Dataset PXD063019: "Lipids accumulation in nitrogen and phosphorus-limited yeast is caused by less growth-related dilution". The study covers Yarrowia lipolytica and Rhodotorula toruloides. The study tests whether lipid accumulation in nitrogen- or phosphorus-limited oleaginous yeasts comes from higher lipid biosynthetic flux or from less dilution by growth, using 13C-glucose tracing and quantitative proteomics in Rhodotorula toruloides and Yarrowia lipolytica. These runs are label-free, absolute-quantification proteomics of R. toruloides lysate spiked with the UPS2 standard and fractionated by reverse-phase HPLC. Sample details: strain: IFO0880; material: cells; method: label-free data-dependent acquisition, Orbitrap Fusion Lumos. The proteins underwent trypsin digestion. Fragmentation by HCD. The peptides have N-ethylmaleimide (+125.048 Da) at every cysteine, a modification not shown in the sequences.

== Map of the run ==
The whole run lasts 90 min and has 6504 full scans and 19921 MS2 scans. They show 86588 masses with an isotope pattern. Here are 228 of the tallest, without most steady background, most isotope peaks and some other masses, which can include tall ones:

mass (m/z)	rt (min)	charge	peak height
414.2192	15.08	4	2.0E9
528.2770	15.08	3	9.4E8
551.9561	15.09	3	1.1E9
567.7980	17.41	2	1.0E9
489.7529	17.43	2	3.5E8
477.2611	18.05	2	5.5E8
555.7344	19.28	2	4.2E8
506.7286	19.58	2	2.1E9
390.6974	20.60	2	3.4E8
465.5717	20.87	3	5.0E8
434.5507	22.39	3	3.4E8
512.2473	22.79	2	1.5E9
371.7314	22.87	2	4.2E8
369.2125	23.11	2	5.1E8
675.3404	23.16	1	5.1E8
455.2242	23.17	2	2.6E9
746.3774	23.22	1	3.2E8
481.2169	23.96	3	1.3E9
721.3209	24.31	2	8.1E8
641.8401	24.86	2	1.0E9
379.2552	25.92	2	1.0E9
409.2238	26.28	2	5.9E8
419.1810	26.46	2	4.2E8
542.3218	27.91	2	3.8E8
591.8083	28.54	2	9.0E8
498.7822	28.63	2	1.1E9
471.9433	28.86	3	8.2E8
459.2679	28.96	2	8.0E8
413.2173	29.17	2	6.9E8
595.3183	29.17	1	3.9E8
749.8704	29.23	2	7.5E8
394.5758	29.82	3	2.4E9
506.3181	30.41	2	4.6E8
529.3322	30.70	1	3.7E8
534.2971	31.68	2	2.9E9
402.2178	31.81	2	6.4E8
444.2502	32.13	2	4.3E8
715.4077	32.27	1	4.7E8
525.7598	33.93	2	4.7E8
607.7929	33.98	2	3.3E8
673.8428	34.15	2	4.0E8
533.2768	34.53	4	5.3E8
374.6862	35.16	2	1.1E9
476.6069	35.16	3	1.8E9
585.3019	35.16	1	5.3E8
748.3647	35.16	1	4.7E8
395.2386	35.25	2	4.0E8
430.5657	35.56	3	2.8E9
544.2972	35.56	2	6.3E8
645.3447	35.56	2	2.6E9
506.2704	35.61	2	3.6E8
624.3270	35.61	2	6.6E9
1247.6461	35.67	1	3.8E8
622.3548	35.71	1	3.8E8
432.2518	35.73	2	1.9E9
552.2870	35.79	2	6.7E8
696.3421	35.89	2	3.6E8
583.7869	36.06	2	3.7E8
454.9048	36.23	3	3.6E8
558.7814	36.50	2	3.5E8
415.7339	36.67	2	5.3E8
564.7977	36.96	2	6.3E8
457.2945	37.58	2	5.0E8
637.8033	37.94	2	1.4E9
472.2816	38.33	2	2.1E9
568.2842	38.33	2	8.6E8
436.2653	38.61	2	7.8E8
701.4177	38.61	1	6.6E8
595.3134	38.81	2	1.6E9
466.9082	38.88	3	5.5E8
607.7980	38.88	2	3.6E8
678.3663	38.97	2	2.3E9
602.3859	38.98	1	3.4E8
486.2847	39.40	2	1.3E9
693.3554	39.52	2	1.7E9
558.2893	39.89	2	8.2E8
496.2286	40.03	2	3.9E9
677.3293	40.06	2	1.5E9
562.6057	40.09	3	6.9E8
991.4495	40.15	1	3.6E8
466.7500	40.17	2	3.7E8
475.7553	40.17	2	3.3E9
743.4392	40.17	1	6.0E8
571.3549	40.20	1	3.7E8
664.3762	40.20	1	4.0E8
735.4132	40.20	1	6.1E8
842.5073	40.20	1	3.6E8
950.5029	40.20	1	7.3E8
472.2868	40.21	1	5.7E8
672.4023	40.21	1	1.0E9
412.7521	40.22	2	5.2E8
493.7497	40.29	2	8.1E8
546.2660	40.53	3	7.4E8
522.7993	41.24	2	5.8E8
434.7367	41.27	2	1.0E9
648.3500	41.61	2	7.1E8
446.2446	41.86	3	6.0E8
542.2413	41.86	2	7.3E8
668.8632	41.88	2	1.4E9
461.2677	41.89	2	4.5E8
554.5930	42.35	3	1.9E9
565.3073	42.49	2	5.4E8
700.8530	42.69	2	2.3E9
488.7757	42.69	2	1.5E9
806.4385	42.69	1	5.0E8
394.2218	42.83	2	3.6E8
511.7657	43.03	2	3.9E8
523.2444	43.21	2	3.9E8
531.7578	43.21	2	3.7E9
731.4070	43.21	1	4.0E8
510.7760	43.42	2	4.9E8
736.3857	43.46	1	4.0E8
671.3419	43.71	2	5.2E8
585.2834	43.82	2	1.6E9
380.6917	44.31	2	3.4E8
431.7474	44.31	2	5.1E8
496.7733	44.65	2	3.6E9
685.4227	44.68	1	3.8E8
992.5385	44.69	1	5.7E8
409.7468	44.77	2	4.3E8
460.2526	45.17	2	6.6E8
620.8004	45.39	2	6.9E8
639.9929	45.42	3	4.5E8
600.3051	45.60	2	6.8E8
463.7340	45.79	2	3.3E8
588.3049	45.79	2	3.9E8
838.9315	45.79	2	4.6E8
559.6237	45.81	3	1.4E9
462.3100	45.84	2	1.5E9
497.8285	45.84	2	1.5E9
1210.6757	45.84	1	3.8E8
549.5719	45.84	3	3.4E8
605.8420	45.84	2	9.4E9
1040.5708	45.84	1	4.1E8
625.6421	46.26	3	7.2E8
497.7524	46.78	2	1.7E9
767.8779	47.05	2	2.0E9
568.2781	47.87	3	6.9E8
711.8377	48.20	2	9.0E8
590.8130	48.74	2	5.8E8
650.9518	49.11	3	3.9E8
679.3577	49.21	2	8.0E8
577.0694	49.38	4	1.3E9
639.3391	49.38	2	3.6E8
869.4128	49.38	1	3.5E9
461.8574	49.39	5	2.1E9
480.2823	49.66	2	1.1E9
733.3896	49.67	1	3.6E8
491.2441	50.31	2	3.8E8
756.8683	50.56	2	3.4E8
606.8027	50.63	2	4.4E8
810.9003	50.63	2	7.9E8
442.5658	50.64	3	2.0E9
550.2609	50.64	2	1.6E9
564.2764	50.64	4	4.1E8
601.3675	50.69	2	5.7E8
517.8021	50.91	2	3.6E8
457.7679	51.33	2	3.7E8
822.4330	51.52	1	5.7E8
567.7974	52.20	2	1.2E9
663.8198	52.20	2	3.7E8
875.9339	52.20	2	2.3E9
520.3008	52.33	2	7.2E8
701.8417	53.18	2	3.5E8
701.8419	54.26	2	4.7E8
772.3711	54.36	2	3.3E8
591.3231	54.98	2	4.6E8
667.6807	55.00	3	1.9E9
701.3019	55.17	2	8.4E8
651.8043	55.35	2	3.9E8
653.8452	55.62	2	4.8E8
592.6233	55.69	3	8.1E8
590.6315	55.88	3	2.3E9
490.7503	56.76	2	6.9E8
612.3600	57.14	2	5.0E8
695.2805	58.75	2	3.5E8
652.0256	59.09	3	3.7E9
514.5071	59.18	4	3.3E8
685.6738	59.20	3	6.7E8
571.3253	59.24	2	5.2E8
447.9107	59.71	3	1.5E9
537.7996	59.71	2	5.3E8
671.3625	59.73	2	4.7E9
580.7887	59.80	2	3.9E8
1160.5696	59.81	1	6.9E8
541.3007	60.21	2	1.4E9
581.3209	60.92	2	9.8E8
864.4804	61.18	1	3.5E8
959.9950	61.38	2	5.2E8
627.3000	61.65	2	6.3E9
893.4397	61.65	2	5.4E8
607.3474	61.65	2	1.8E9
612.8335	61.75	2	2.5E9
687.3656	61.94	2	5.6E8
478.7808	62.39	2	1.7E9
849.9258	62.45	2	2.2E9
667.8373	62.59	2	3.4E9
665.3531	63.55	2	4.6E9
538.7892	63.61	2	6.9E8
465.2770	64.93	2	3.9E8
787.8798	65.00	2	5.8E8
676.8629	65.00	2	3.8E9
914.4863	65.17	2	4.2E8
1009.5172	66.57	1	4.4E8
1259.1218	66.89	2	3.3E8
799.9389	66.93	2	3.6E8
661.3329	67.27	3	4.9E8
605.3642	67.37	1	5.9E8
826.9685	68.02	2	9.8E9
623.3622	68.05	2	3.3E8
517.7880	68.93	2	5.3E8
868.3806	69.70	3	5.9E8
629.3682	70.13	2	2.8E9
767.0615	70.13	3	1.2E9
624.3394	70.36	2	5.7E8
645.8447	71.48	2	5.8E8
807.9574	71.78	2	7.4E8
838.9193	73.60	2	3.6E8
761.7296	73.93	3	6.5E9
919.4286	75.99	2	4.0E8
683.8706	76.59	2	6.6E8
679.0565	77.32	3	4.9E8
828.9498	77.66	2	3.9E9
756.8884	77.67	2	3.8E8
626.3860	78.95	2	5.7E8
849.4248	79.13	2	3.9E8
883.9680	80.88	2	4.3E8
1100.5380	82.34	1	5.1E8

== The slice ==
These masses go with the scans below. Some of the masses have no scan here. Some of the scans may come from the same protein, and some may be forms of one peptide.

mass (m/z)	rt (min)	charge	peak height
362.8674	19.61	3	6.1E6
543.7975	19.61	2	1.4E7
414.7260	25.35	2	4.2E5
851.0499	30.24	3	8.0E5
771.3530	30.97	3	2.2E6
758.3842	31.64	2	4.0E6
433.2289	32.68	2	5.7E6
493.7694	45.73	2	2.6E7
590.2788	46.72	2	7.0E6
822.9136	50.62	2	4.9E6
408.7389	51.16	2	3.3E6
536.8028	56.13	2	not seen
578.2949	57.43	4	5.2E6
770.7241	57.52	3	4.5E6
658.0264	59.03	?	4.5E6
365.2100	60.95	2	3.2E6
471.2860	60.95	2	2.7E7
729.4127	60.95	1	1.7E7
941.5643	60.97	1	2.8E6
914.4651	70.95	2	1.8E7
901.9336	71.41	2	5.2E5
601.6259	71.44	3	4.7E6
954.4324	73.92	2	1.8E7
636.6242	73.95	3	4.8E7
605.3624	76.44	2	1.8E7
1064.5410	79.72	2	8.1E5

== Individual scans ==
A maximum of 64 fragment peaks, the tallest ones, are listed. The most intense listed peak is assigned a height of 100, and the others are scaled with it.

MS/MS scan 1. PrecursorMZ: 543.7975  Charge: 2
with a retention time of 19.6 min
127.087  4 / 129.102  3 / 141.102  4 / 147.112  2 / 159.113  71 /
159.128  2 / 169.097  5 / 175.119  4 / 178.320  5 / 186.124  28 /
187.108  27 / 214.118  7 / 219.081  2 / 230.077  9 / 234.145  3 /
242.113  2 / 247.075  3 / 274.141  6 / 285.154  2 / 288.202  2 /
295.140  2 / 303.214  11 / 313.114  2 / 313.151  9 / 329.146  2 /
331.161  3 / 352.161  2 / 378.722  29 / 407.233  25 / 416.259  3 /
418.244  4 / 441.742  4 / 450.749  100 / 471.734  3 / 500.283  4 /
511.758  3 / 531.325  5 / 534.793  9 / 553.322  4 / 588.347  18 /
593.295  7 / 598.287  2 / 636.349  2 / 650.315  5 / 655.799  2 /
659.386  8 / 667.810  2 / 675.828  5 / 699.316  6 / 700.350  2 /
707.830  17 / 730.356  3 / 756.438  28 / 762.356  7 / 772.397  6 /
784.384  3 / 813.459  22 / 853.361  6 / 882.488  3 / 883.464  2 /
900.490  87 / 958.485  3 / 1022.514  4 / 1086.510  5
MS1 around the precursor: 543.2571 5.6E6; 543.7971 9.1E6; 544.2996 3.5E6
Best candidate: SVSGPAGIDRK
Match confidence: 99%
Interpreted peaks:
129.10: y1-H2O+
147.11: y1+
159.11: a2+
169.10: b2-H2O+
187.11: b2+
242.11: internal SGP
274.14: b3+
303.21: y2+
313.15: b4-H2O+
331.16: b4+
378.72: y7++
407.23: y8++
418.24: y3+
441.74: y9-H2O++
450.75: y9++
500.28: y10++
531.33: y4+
534.79: p-H2O++
588.35: y5+
659.39: y6+
756.44: y7+
784.38: b9+
813.46: y8+
882.49: y9-H2O+
883.46: y9-NH3+
900.49: y9+

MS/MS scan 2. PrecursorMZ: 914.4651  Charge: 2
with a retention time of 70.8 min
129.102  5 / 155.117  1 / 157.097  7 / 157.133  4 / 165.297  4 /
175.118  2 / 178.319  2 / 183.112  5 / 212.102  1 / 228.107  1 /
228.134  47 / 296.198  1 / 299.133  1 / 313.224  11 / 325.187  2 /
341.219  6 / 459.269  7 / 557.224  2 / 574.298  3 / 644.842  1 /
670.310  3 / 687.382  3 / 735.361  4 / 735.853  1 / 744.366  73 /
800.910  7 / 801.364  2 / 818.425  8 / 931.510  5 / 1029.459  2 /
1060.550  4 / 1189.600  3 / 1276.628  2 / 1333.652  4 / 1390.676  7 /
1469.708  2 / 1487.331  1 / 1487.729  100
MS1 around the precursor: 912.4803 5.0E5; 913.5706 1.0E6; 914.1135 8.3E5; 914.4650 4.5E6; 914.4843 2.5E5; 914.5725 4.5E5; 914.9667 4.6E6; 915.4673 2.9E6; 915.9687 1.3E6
Best candidate: GVAIPGGSEEIMLDNGIR
Match confidence: 99%
Interpreted peaks:
129.10: a2+
157.10: b2+
175.12: y1+
212.10: internal PGG
228.13: b3+
313.22: a4+
325.19: internal IPGG
341.22: b4+
459.27: y4+
557.22: internal PGGSEE
574.30: y5+
687.38: y6+
735.36: y14-H2O++
735.85: y14-NH3++
744.37: y14++
800.91: y15++
818.43: y7+
931.51: y8+
1060.55: y9+
1189.60: y10+
1276.63: y11+
1333.65: y12+
1390.68: y13+
1469.71: y14-H2O+
1487.73: y14+

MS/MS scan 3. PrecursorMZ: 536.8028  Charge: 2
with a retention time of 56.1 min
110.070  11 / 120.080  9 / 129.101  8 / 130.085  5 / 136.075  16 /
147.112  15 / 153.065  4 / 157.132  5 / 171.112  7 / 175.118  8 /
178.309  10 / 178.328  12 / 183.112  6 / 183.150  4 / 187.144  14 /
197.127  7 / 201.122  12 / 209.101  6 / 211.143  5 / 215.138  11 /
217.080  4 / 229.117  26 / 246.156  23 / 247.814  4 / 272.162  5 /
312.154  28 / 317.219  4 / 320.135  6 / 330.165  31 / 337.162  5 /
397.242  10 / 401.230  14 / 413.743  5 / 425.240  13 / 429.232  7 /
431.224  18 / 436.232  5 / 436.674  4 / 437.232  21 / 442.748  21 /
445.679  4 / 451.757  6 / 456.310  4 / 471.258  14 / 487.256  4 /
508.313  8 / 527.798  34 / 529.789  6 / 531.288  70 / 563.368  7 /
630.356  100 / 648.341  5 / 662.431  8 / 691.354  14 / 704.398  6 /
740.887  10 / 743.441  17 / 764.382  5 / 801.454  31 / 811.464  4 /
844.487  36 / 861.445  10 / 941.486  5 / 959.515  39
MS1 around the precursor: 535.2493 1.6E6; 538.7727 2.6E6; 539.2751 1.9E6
Best candidate: IDTIVGLDAR
Match confidence: 98%
Interpreted peaks:
171.11: internal GL
175.12: y1+
187.14: internal TI-CO
197.13: internal TI-H2O
201.12: a2+
215.14: internal TI
217.08: internal DT
229.12: b2+
246.16: y2+
312.15: b3-H2O+
330.17: b3+
413.74: y8-H2O++
425.24: b4-H2O+
429.23: internal DTIV
471.26: y9-H2O++
527.80: p-H2O++
531.29: y5+
630.36: y6+
743.44: y7+
844.49: y8+
959.52: y9+

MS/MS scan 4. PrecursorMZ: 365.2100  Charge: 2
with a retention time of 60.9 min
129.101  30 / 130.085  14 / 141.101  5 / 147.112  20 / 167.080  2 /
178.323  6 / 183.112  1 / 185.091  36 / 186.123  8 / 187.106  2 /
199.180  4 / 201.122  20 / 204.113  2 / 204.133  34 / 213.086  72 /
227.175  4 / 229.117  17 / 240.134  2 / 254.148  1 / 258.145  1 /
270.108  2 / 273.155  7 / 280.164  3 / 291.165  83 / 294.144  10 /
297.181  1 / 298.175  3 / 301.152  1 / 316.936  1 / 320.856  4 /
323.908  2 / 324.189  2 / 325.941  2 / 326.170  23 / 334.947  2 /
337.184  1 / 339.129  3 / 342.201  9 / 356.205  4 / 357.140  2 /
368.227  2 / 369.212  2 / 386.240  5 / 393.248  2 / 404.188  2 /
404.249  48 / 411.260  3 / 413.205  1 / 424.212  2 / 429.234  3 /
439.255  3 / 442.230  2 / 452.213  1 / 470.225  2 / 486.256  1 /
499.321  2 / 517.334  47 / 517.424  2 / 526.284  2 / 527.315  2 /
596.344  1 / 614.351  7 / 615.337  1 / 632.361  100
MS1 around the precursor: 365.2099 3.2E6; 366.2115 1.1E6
Best candidate: PDILSGK
Match confidence: 99%
Interpreted peaks:
129.10: y1-H2O+
130.09: y1-NH3+
147.11: y1+
183.11: internal LS-H2O
185.09: a2+
186.12: y2-H2O+
187.11: y2-NH3+
199.18: internal IL-CO
201.12: internal LS
204.13: y2+
213.09: b2+
227.18: internal IL
229.12: internal DI
240.13: internal LSG-H2O
258.15: internal LSG
273.16: y3-H2O+
291.17: y3+
298.18: a3+
326.17: b3+
342.20: internal DIL
356.21: p-H2O++
386.24: y4-H2O+
404.25: y4+
411.26: a4+
429.23: internal DILS
439.26: b4+
499.32: y5-H2O+
517.33: y5+
526.28: b5+
614.35: y6-H2O+
615.34: y6-NH3+
632.36: y6+

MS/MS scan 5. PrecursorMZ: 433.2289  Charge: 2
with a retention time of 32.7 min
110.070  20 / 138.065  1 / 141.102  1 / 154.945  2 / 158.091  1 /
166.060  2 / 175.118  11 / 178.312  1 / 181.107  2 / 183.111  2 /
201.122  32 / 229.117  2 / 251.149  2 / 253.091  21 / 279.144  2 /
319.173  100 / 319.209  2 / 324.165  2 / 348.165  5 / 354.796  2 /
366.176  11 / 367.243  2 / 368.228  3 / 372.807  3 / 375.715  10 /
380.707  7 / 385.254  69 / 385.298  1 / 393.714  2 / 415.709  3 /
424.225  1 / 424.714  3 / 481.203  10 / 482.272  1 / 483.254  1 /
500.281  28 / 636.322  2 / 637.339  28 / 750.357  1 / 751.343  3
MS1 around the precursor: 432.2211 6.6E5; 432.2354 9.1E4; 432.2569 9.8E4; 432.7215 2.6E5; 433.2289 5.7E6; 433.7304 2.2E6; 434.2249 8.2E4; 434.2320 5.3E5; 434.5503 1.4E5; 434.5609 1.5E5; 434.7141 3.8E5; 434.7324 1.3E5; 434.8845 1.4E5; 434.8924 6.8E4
Best candidate: DIHDPLR
Match confidence: 90%
Interpreted peaks:
110.07: imm. H
158.09: y1-NH3+
175.12: y1+
201.12: a2+
229.12: b2+
251.15: internal IH
253.09: internal HD
319.17: y5++
348.17: b3-H2O+
366.18: b3+
367.24: y3-H2O+
368.23: y3-NH3+
375.72: y6++
385.25: y3+
424.23: p-H2O++
424.71: p-NH3++
481.20: b4+
482.27: y4-H2O+
483.25: y4-NH3+
500.28: y4+
637.34: y5+

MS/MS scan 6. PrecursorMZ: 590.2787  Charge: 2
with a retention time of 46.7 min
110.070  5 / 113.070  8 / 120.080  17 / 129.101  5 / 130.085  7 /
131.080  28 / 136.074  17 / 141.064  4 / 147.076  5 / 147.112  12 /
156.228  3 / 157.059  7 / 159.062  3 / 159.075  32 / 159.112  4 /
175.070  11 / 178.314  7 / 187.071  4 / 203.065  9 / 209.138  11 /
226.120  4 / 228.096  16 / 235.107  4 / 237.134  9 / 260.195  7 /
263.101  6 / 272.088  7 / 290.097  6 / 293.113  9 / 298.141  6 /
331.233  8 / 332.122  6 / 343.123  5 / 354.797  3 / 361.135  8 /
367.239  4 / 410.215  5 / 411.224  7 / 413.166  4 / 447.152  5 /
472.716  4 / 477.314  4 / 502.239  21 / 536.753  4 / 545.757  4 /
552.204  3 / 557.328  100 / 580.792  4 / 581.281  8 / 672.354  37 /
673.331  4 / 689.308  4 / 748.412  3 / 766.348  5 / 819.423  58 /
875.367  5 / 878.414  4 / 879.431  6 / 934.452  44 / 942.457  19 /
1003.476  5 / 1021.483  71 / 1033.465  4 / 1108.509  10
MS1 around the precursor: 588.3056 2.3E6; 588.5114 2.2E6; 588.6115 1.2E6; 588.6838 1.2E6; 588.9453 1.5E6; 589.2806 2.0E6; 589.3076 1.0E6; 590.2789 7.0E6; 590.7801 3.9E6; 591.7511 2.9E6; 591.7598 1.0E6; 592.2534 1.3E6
Best candidate: ASSDFDPEALK
Match confidence: 99%
Interpreted peaks:
120.08: imm. F
129.10: y1-H2O+
130.09: y1-NH3+
131.08: a2+
141.06: b2-H2O+
147.08: internal SS-CO
147.11: y1+
157.06: internal SS-H2O
159.08: b2+
175.07: internal SS
203.07: internal SD
228.10: b3-H2O+
235.11: internal DF-CO
260.20: y2+
263.10: internal DF
272.09: internal SSD-H2O
290.10: internal SSD
298.14: internal PEA
331.23: y3+
343.12: b4-H2O+
361.14: b4+
410.22: y7++
411.22: internal PEAL
413.17: internal DPEA
502.24: y9-H2O++
545.76: y10-H2O++
557.33: y5+
672.35: y6+
819.42: y7+
934.45: y8+
1003.48: y9-H2O+
1021.48: y9+
1108.51: y10+

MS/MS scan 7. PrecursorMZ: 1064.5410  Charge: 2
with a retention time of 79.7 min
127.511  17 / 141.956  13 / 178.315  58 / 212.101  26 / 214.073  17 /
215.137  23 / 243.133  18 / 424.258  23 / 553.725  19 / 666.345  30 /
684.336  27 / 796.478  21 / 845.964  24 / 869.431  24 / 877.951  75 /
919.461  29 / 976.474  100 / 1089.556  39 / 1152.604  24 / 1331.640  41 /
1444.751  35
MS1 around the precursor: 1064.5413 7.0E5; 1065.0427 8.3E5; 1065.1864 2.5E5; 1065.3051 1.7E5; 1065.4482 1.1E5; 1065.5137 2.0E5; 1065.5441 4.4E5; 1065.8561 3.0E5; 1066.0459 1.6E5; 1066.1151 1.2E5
Best candidate: ELMPNVLNQLGPDTM[+15.9949]AQLK
Match confidence: 85%
Other contenders: something unlisted (confidence 15%)
Interpreted peaks:
212.10: internal PN
215.14: a2+
243.13: b2+
666.35: y12++
684.34: b6+
869.43: y16-NH3++
877.95: y16++
919.46: y8+
976.47: y9+
1089.56: y10+
1152.60: b10+
1331.64: y12+
1444.75: y13+

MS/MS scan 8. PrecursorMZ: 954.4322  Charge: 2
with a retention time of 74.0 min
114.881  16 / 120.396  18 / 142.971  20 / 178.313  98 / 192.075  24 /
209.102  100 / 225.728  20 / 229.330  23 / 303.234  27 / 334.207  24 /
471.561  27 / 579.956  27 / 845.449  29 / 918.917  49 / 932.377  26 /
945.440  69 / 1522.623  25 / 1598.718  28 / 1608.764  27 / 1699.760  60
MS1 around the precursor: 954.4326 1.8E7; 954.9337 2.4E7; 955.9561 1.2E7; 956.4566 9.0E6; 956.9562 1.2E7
Best candidate: AHTEESNYMFQYFLK
Match confidence: 90%
Interpreted peaks:
209.10: b2+
845.45: y6+
918.92: y14++
932.38: b8+
945.44: p-H2O++
1598.72: y12+
1699.76: y13+

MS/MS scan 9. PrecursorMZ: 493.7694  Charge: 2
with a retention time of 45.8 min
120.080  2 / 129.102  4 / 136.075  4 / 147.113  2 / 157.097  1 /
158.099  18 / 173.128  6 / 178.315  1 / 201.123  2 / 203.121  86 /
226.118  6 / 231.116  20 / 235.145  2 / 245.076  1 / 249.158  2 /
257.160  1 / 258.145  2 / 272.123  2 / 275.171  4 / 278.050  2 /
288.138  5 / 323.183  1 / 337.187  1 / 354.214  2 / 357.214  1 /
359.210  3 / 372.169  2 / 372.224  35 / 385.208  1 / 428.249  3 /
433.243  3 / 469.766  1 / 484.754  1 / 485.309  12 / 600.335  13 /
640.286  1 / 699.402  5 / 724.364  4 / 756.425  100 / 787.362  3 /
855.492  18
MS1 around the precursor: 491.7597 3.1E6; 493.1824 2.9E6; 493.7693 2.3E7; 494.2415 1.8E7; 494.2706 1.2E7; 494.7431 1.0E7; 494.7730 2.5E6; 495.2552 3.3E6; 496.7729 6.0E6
Best candidate: unassigned

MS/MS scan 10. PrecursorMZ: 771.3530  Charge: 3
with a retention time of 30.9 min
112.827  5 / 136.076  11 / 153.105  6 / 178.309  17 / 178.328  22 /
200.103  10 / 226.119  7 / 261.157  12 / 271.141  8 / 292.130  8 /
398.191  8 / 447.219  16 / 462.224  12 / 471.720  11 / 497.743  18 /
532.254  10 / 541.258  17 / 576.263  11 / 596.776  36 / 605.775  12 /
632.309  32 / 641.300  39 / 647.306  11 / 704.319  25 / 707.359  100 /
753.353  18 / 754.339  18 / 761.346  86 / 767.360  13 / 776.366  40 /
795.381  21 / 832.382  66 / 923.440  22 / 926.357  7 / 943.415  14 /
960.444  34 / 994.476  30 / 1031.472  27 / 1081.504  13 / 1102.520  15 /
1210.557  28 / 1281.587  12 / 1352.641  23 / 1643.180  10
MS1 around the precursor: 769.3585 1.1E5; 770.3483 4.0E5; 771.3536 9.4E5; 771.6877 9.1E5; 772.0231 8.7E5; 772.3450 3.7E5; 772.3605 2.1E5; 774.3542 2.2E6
Best candidate: RFAEQYQASQ[+0.9840]AAQAGGAEGENK
Match confidence: 99%
Interpreted peaks:
136.08: imm. Y
200.10: internal QA
261.16: y2+
271.14: internal AAQ
292.13: internal QY
398.19: b6++
447.22: y4+
462.22: b7++
471.72: y10-H2O++
497.74: b8++
532.25: b9-H2O++
541.26: b9++
576.26: y5+
596.78: b10-H2O++
605.78: b10++
632.31: b5+
641.30: b11++
647.31: y6+
704.32: y7+
761.35: y8+
767.36: b14-H2O++
776.37: b14++
795.38: b6+
832.38: y9+
923.44: b7+
943.42: y10-NH3+
960.44: y10+
994.48: b8+
1031.47: y11+
1081.50: b9+
1102.52: y12+
1210.56: b10+
1281.59: b11+
1352.64: b12+

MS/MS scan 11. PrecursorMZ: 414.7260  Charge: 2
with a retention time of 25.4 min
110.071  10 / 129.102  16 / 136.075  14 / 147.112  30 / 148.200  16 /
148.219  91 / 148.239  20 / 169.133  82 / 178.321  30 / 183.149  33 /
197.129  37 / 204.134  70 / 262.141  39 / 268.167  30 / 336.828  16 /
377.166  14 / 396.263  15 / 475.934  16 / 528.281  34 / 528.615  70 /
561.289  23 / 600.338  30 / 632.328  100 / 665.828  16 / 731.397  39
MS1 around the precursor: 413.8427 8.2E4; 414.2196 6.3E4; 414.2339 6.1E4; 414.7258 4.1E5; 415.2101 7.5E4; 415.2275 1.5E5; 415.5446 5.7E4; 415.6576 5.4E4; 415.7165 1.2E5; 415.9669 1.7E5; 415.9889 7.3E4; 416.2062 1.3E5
Best candidate: PVAALDDK
Match confidence: 99%
Interpreted peaks:
129.10: y1-H2O+
147.11: y1+
169.13: a2+
197.13: b2+
262.14: y2+
268.17: b3+
377.17: y3+
561.29: y5+
632.33: y6+
731.40: y7+

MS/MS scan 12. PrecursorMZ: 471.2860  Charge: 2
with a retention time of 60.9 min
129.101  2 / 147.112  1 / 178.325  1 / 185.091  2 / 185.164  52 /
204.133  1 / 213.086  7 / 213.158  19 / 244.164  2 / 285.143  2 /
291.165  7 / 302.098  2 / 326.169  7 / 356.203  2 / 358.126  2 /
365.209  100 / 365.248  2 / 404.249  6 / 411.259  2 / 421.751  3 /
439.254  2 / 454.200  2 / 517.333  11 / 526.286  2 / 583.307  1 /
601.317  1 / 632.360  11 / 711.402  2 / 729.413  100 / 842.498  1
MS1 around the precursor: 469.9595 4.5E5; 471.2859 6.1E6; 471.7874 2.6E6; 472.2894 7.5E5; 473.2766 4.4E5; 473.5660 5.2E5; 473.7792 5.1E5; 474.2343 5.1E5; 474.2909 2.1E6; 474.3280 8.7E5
Against scan 4, the neutral mass is about 212.15 Da heavier. The two peak together, so the shorter may have broken off the longer in the ion source. Recurring here: scan 4's y1+, y2+, y3+, y4+, y5+ and y6+.
Best candidate: VLPDILSGK
Match confidence: 99%
Interpreted peaks:
129.10: y1-H2O+
147.11: y1+
185.09: internal PD-CO
185.16: a2+
204.13: y2+
213.09: internal PD
213.16: b2+
291.17: y3+
326.17: internal LPD
356.20: y7-H2O++
365.21: y7++
404.25: y4+
421.75: y8++
439.25: internal LPDI
517.33: y5+
526.29: internal PDILS
583.31: internal PDILSG
632.36: y6+
711.40: y7-H2O+
729.41: y7+
842.50: y8+

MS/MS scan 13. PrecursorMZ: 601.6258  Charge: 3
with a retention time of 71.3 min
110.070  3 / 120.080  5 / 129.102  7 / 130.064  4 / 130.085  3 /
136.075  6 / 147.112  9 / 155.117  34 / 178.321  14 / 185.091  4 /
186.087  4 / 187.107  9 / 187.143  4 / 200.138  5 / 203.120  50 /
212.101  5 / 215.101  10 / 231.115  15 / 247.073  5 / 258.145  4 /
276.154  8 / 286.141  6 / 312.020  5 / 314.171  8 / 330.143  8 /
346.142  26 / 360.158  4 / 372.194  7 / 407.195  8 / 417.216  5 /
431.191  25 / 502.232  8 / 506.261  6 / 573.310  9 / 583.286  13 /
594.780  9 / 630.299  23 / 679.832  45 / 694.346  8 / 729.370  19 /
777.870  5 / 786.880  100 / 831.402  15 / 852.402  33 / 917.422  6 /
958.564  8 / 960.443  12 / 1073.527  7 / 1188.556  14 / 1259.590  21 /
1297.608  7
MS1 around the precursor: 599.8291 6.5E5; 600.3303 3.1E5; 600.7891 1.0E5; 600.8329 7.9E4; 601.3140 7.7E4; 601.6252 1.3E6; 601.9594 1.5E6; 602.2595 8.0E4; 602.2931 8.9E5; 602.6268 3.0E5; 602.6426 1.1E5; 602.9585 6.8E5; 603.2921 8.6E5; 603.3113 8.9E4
Best candidate: VMDVVADLEHSTVMEK
Match confidence: 99%
Interpreted peaks:
110.07: imm. H
129.10: y1-H2O+
130.09: y1-NH3+
147.11: y1+
187.11: internal DV-CO
203.12: a2+
215.10: internal DV
231.12: b2+
247.07: internal MD
258.15: y2-H2O+
276.15: y2+
286.14: internal VAD
314.17: internal DVV
346.14: b3+
360.16: internal VME
407.20: y3+
506.26: y4+
594.78: y10++
630.30: y11++
679.83: y12++
694.35: y6+
729.37: y13++
777.87: y14-H2O++
786.88: y14++
831.40: y7+
852.40: y15++
960.44: y8+
1073.53: y9+
1188.56: y10+
1259.59: y11+
1297.61: b12+

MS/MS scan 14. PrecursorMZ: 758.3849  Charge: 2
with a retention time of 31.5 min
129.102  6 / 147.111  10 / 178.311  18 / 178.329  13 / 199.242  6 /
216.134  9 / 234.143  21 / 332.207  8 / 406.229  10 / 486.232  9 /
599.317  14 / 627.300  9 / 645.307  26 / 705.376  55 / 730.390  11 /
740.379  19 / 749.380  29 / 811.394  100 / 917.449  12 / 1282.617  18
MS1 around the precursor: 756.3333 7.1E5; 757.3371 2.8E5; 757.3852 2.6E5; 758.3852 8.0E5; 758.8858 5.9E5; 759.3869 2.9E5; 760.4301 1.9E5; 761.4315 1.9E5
Best candidate: RAEELPDPTTTASK
Match confidence: 90%
Interpreted peaks:
129.10: y1-H2O+
147.11: y1+
216.13: y2-H2O+
234.14: y2+
406.23: y4+
486.23: b4+
599.32: b5+
705.38: y7+
749.38: p-H2O++
811.39: b7+
917.45: y9+
1282.62: b12+

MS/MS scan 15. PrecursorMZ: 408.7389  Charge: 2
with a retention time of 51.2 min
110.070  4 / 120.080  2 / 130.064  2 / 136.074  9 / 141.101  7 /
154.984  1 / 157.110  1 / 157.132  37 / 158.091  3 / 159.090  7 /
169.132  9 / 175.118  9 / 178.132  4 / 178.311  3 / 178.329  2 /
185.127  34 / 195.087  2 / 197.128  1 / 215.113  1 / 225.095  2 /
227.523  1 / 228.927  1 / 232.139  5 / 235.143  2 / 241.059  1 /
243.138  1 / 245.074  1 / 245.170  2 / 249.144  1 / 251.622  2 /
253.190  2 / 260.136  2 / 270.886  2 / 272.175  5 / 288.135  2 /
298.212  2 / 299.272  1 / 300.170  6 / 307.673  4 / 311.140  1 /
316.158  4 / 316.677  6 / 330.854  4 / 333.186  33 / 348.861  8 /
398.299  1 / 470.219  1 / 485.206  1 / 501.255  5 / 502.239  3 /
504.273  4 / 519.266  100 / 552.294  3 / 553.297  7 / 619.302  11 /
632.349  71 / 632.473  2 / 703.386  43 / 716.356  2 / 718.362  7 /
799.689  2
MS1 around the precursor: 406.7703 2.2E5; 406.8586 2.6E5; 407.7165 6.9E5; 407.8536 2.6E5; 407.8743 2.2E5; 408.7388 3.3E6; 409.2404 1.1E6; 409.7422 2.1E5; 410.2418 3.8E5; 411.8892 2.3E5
Best candidate: LAIWTGR
Match confidence: 99%
Interpreted peaks:
157.13: a2+
158.09: y1-NH3+
159.09: imm. W
175.12: y1+
185.13: b2+
215.11: y2-NH3+
232.14: y2+
251.62: y4-NH3++
260.14: y4++
272.18: internal IW-CO
288.14: internal WT
298.21: b3+
300.17: internal IW
307.67: y5-H2O++
316.16: y3-NH3+
316.68: y5++
333.19: y3+
501.26: y4-H2O+
502.24: y4-NH3+
519.27: y4+
632.35: y5+
703.39: y6+

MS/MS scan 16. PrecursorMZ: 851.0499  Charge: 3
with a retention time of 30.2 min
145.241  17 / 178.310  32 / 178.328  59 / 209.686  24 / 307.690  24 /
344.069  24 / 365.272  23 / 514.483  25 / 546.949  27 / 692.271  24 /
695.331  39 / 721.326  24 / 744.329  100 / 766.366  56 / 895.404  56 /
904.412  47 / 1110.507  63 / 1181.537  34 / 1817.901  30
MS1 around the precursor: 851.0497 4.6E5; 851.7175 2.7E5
Best candidate: TGERDGQPGWGTQASQEASTSGTSR
Match confidence: 90%
Interpreted peaks:
695.33: y7+
721.33: b14++
744.33: b7+
766.37: y8+
895.40: y9+
904.41: y18++
1110.51: y11+
1181.54: y12+

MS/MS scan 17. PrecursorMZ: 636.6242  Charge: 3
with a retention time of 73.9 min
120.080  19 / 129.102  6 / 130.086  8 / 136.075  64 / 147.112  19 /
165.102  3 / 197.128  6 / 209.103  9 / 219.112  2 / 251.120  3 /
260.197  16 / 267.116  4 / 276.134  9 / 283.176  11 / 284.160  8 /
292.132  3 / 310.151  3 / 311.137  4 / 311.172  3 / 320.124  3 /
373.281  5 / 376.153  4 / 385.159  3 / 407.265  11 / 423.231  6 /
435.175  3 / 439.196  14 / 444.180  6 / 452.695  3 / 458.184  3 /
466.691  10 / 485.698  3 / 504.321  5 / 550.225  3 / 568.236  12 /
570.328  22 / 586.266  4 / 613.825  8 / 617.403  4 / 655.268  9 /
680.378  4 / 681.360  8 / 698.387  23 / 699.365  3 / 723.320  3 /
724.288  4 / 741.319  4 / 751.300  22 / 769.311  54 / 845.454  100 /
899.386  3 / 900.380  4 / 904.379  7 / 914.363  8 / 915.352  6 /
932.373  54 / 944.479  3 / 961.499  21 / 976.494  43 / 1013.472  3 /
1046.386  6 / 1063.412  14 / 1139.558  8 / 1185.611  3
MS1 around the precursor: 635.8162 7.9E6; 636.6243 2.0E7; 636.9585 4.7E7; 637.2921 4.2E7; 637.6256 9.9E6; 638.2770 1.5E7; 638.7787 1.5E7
Same neutral mass as scan 8, in a different charge state and at about the same time. The peaks in common include that scan's b2+, b8+ and y6+.
Best candidate: AHTEESNYMFQYFLK
Match confidence: 99%
Interpreted peaks:
120.08: imm. F
129.10: y1-H2O+
130.09: y1-NH3+
136.08: imm. Y
147.11: y1+
209.10: b2+
260.20: y2+
276.13: internal FQ
310.15: b3+
311.14: internal YF
376.15: b7-H2O++
385.16: b7++
407.27: y3+
423.23: y6++
439.20: b4+
466.69: b8++
550.23: b5-H2O+
568.24: b5+
570.33: y4+
586.27: internal FQYF
655.27: b6+
681.36: y5-NH3+
698.39: y5+
741.32: a7+
751.30: b12++
769.31: b7+
845.45: y6+
904.38: a8+
914.36: b8-H2O+
915.35: b8-NH3+
932.37: b8+
976.49: y7+
1046.39: b9-NH3+
1063.41: b9+
1139.56: y8+

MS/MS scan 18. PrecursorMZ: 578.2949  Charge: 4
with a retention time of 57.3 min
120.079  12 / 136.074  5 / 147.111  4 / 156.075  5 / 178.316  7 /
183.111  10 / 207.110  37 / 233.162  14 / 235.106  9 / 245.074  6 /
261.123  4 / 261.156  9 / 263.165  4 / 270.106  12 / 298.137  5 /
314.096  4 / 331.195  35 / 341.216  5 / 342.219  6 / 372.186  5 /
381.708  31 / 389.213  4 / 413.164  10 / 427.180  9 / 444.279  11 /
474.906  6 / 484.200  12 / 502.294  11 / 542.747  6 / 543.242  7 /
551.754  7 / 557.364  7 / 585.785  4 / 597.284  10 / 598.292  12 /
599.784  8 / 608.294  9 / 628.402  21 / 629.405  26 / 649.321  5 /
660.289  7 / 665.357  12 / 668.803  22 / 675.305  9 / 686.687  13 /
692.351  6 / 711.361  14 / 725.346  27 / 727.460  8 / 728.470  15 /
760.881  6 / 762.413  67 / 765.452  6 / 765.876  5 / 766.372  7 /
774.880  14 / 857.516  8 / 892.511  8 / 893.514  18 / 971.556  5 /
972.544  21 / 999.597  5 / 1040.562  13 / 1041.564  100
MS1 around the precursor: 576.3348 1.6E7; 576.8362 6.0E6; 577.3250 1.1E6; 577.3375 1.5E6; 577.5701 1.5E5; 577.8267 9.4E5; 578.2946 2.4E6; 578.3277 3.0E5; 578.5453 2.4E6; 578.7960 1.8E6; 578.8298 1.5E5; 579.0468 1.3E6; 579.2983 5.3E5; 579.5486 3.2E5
Best candidate: SFQTNQQHIHDLVPYLQGGK
Match confidence: 90%
Interpreted peaks:
120.08: imm. F
136.07: imm. Y
147.11: y1+
207.11: a2+
235.11: b2+
261.16: y3+
372.19: y4-NH3+
381.71: y7++
389.21: y4+
502.29: y5+
660.29: b11-NH3++
665.36: y6+
668.80: b11++
725.35: b12++
762.41: y7+
765.88: b13-H2O++
766.37: b13-NH3++
774.88: b13++

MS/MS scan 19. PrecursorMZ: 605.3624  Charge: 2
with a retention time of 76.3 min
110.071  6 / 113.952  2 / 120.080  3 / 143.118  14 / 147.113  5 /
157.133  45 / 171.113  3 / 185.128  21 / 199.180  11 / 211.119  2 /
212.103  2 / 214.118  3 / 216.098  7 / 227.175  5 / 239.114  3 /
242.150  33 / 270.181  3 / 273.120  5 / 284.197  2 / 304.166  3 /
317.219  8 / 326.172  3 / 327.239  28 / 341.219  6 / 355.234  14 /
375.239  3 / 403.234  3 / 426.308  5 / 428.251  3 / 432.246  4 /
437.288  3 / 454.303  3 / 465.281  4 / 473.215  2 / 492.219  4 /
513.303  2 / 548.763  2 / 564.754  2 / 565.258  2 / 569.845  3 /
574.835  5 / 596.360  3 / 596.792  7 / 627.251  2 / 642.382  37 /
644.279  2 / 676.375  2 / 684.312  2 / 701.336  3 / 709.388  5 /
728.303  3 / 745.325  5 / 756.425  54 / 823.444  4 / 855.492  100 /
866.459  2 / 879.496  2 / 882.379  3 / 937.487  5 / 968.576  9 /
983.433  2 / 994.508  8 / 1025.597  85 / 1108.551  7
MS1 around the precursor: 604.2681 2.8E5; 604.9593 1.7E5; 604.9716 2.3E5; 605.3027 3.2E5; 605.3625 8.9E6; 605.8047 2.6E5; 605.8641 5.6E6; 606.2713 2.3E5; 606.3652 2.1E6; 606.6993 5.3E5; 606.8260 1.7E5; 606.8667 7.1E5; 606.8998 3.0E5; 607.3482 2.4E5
Best candidate: ALGIVNPLDGIK
Match confidence: 99%
Interpreted peaks:
143.12: internal LG-CO
147.11: y1+
157.13: a2+
171.11: internal LG
185.13: b2+
212.10: internal NP
214.12: internal VN
242.15: b3+
270.18: internal GIV
284.20: internal LGI
317.22: y3+
326.17: internal PLD
327.24: a4+
355.23: b4+
426.31: a5+
428.25: y8++
432.25: y4+
454.30: b5+
513.30: y10++
569.85: y11++
596.36: p-H2O++
642.38: y6+
756.43: y7+
855.49: y8+
968.58: y9+
1025.60: y10+

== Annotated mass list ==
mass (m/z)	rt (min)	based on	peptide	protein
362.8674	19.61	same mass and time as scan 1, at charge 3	SVSGPAGIDRK	Chitin synthase activator (A0A2S9ZW51)
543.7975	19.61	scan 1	SVSGPAGIDRK	Chitin synthase activator (A0A2S9ZW51)
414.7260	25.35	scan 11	PVAALDDK	Nascent polypeptide-associated complex subunit beta (A0A061AKA2)
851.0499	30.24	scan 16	TGERDGQPGWGTQASQEASTSGTSR	arginyltransferase (A0A2T0AGG3)
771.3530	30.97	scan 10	RFAEQYQASQ[+0.9840]AAQAGGAEGENK	Nascent polypeptide-associated complex subunit beta (A0A061AKA2)
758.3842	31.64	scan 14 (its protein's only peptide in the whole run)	RAEELPDPTTTASK	FGENESH: predicted gene_10.80 protein (A0A0K3CL19) (rests on one peptide)
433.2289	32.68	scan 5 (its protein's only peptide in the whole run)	DIHDPLR	FGENESH: predicted gene_6.12 protein (A0A0K3CBV4) (rests on one peptide)
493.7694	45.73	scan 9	not assigned	-
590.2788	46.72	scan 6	ASSDFDPEALK	Nascent polypeptide-associated complex subunit beta (A0A061AKA2)
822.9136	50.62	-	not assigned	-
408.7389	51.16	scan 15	LAIWTGR	arginyltransferase (A0A2T0AGG3)
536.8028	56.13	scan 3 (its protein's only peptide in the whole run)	IDTIVGLDAR	adenine phosphoribosyltransferase (A0A061AWS0) (rests on one peptide)
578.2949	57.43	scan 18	SFQTNQQHIHDLVPYLQGGK	RHTO0S22e00540g1_1 (A0A061BG63)
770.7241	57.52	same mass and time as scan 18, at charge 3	SFQTNQQHIHDLVPYLQGGK	RHTO0S22e00540g1_1 (A0A061BG63)
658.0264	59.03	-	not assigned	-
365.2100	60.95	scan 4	PDILSGK	Putative acyl-CoA dehydrogenase (A0A0K3CB97)
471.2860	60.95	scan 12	VLPDILSGK	Putative acyl-CoA dehydrogenase (A0A0K3CB97)
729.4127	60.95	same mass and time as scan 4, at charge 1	PDILSGK	Putative acyl-CoA dehydrogenase (A0A0K3CB97)
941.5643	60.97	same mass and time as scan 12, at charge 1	VLPDILSGK	Putative acyl-CoA dehydrogenase (A0A0K3CB97)
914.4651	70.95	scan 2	GVAIPGGSEEIMLDNGIR	Putative acyl-CoA dehydrogenase (A0A0K3CB97)
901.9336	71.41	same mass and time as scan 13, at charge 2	VMDVVADLEHSTVMEK	Chitin synthase activator (A0A2S9ZW51)
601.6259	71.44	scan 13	VMDVVADLEHSTVMEK	Chitin synthase activator (A0A2S9ZW51)
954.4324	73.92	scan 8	AHTEESNYMFQYFLK	RHTO0S22e00540g1_1 (A0A061BG63)
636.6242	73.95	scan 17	AHTEESNYMFQYFLK	RHTO0S22e00540g1_1 (A0A061BG63)
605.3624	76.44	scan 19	ALGIVNPLDGIK	RHTO0S22e00540g1_1 (A0A061BG63)
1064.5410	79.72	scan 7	ELMPNVLNQLGPDTM[+15.9949]AQLK	Nascent polypeptide-associated complex subunit beta (A0A061AKA2)

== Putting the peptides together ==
- Scans 1 and 13: 2 peptides of Chitin synthase activator (AAT19DRAFT_11639, A0A2S9ZW51). These scans cover residues 266-281 and 677-687 of its 832 residues.
- Scans 2, 4 and 12: 3 peptides of Putative acyl-CoA dehydrogenase (FGENESH: predicted gene_3.214, A0A0K3CB97). These scans cover residues 146-154 and 404-421 of its 434 residues.
- Scans 6, 7, 10 and 11: 4 peptides of Nascent polypeptide-associated complex subunit beta (RHTO0S_01e06458g, A0A061AKA2). These scans cover residues 2-12, 38-45 and 104-144 of its 172 residues.
- Scans 8, 17, 18 and 19: 3 peptides of RHTO0S22e00540g1_1 (RHTO0S_22e00540g, A0A061BG63). These scans cover residues 223-242 and 277-303 of its 428 residues.
- Scans 15 and 16: 2 peptides of arginyltransferase (AAT19DRAFT_12516, A0A2T0AGG3). These scans cover residues 124-148 and 498-504 of its 504 residues.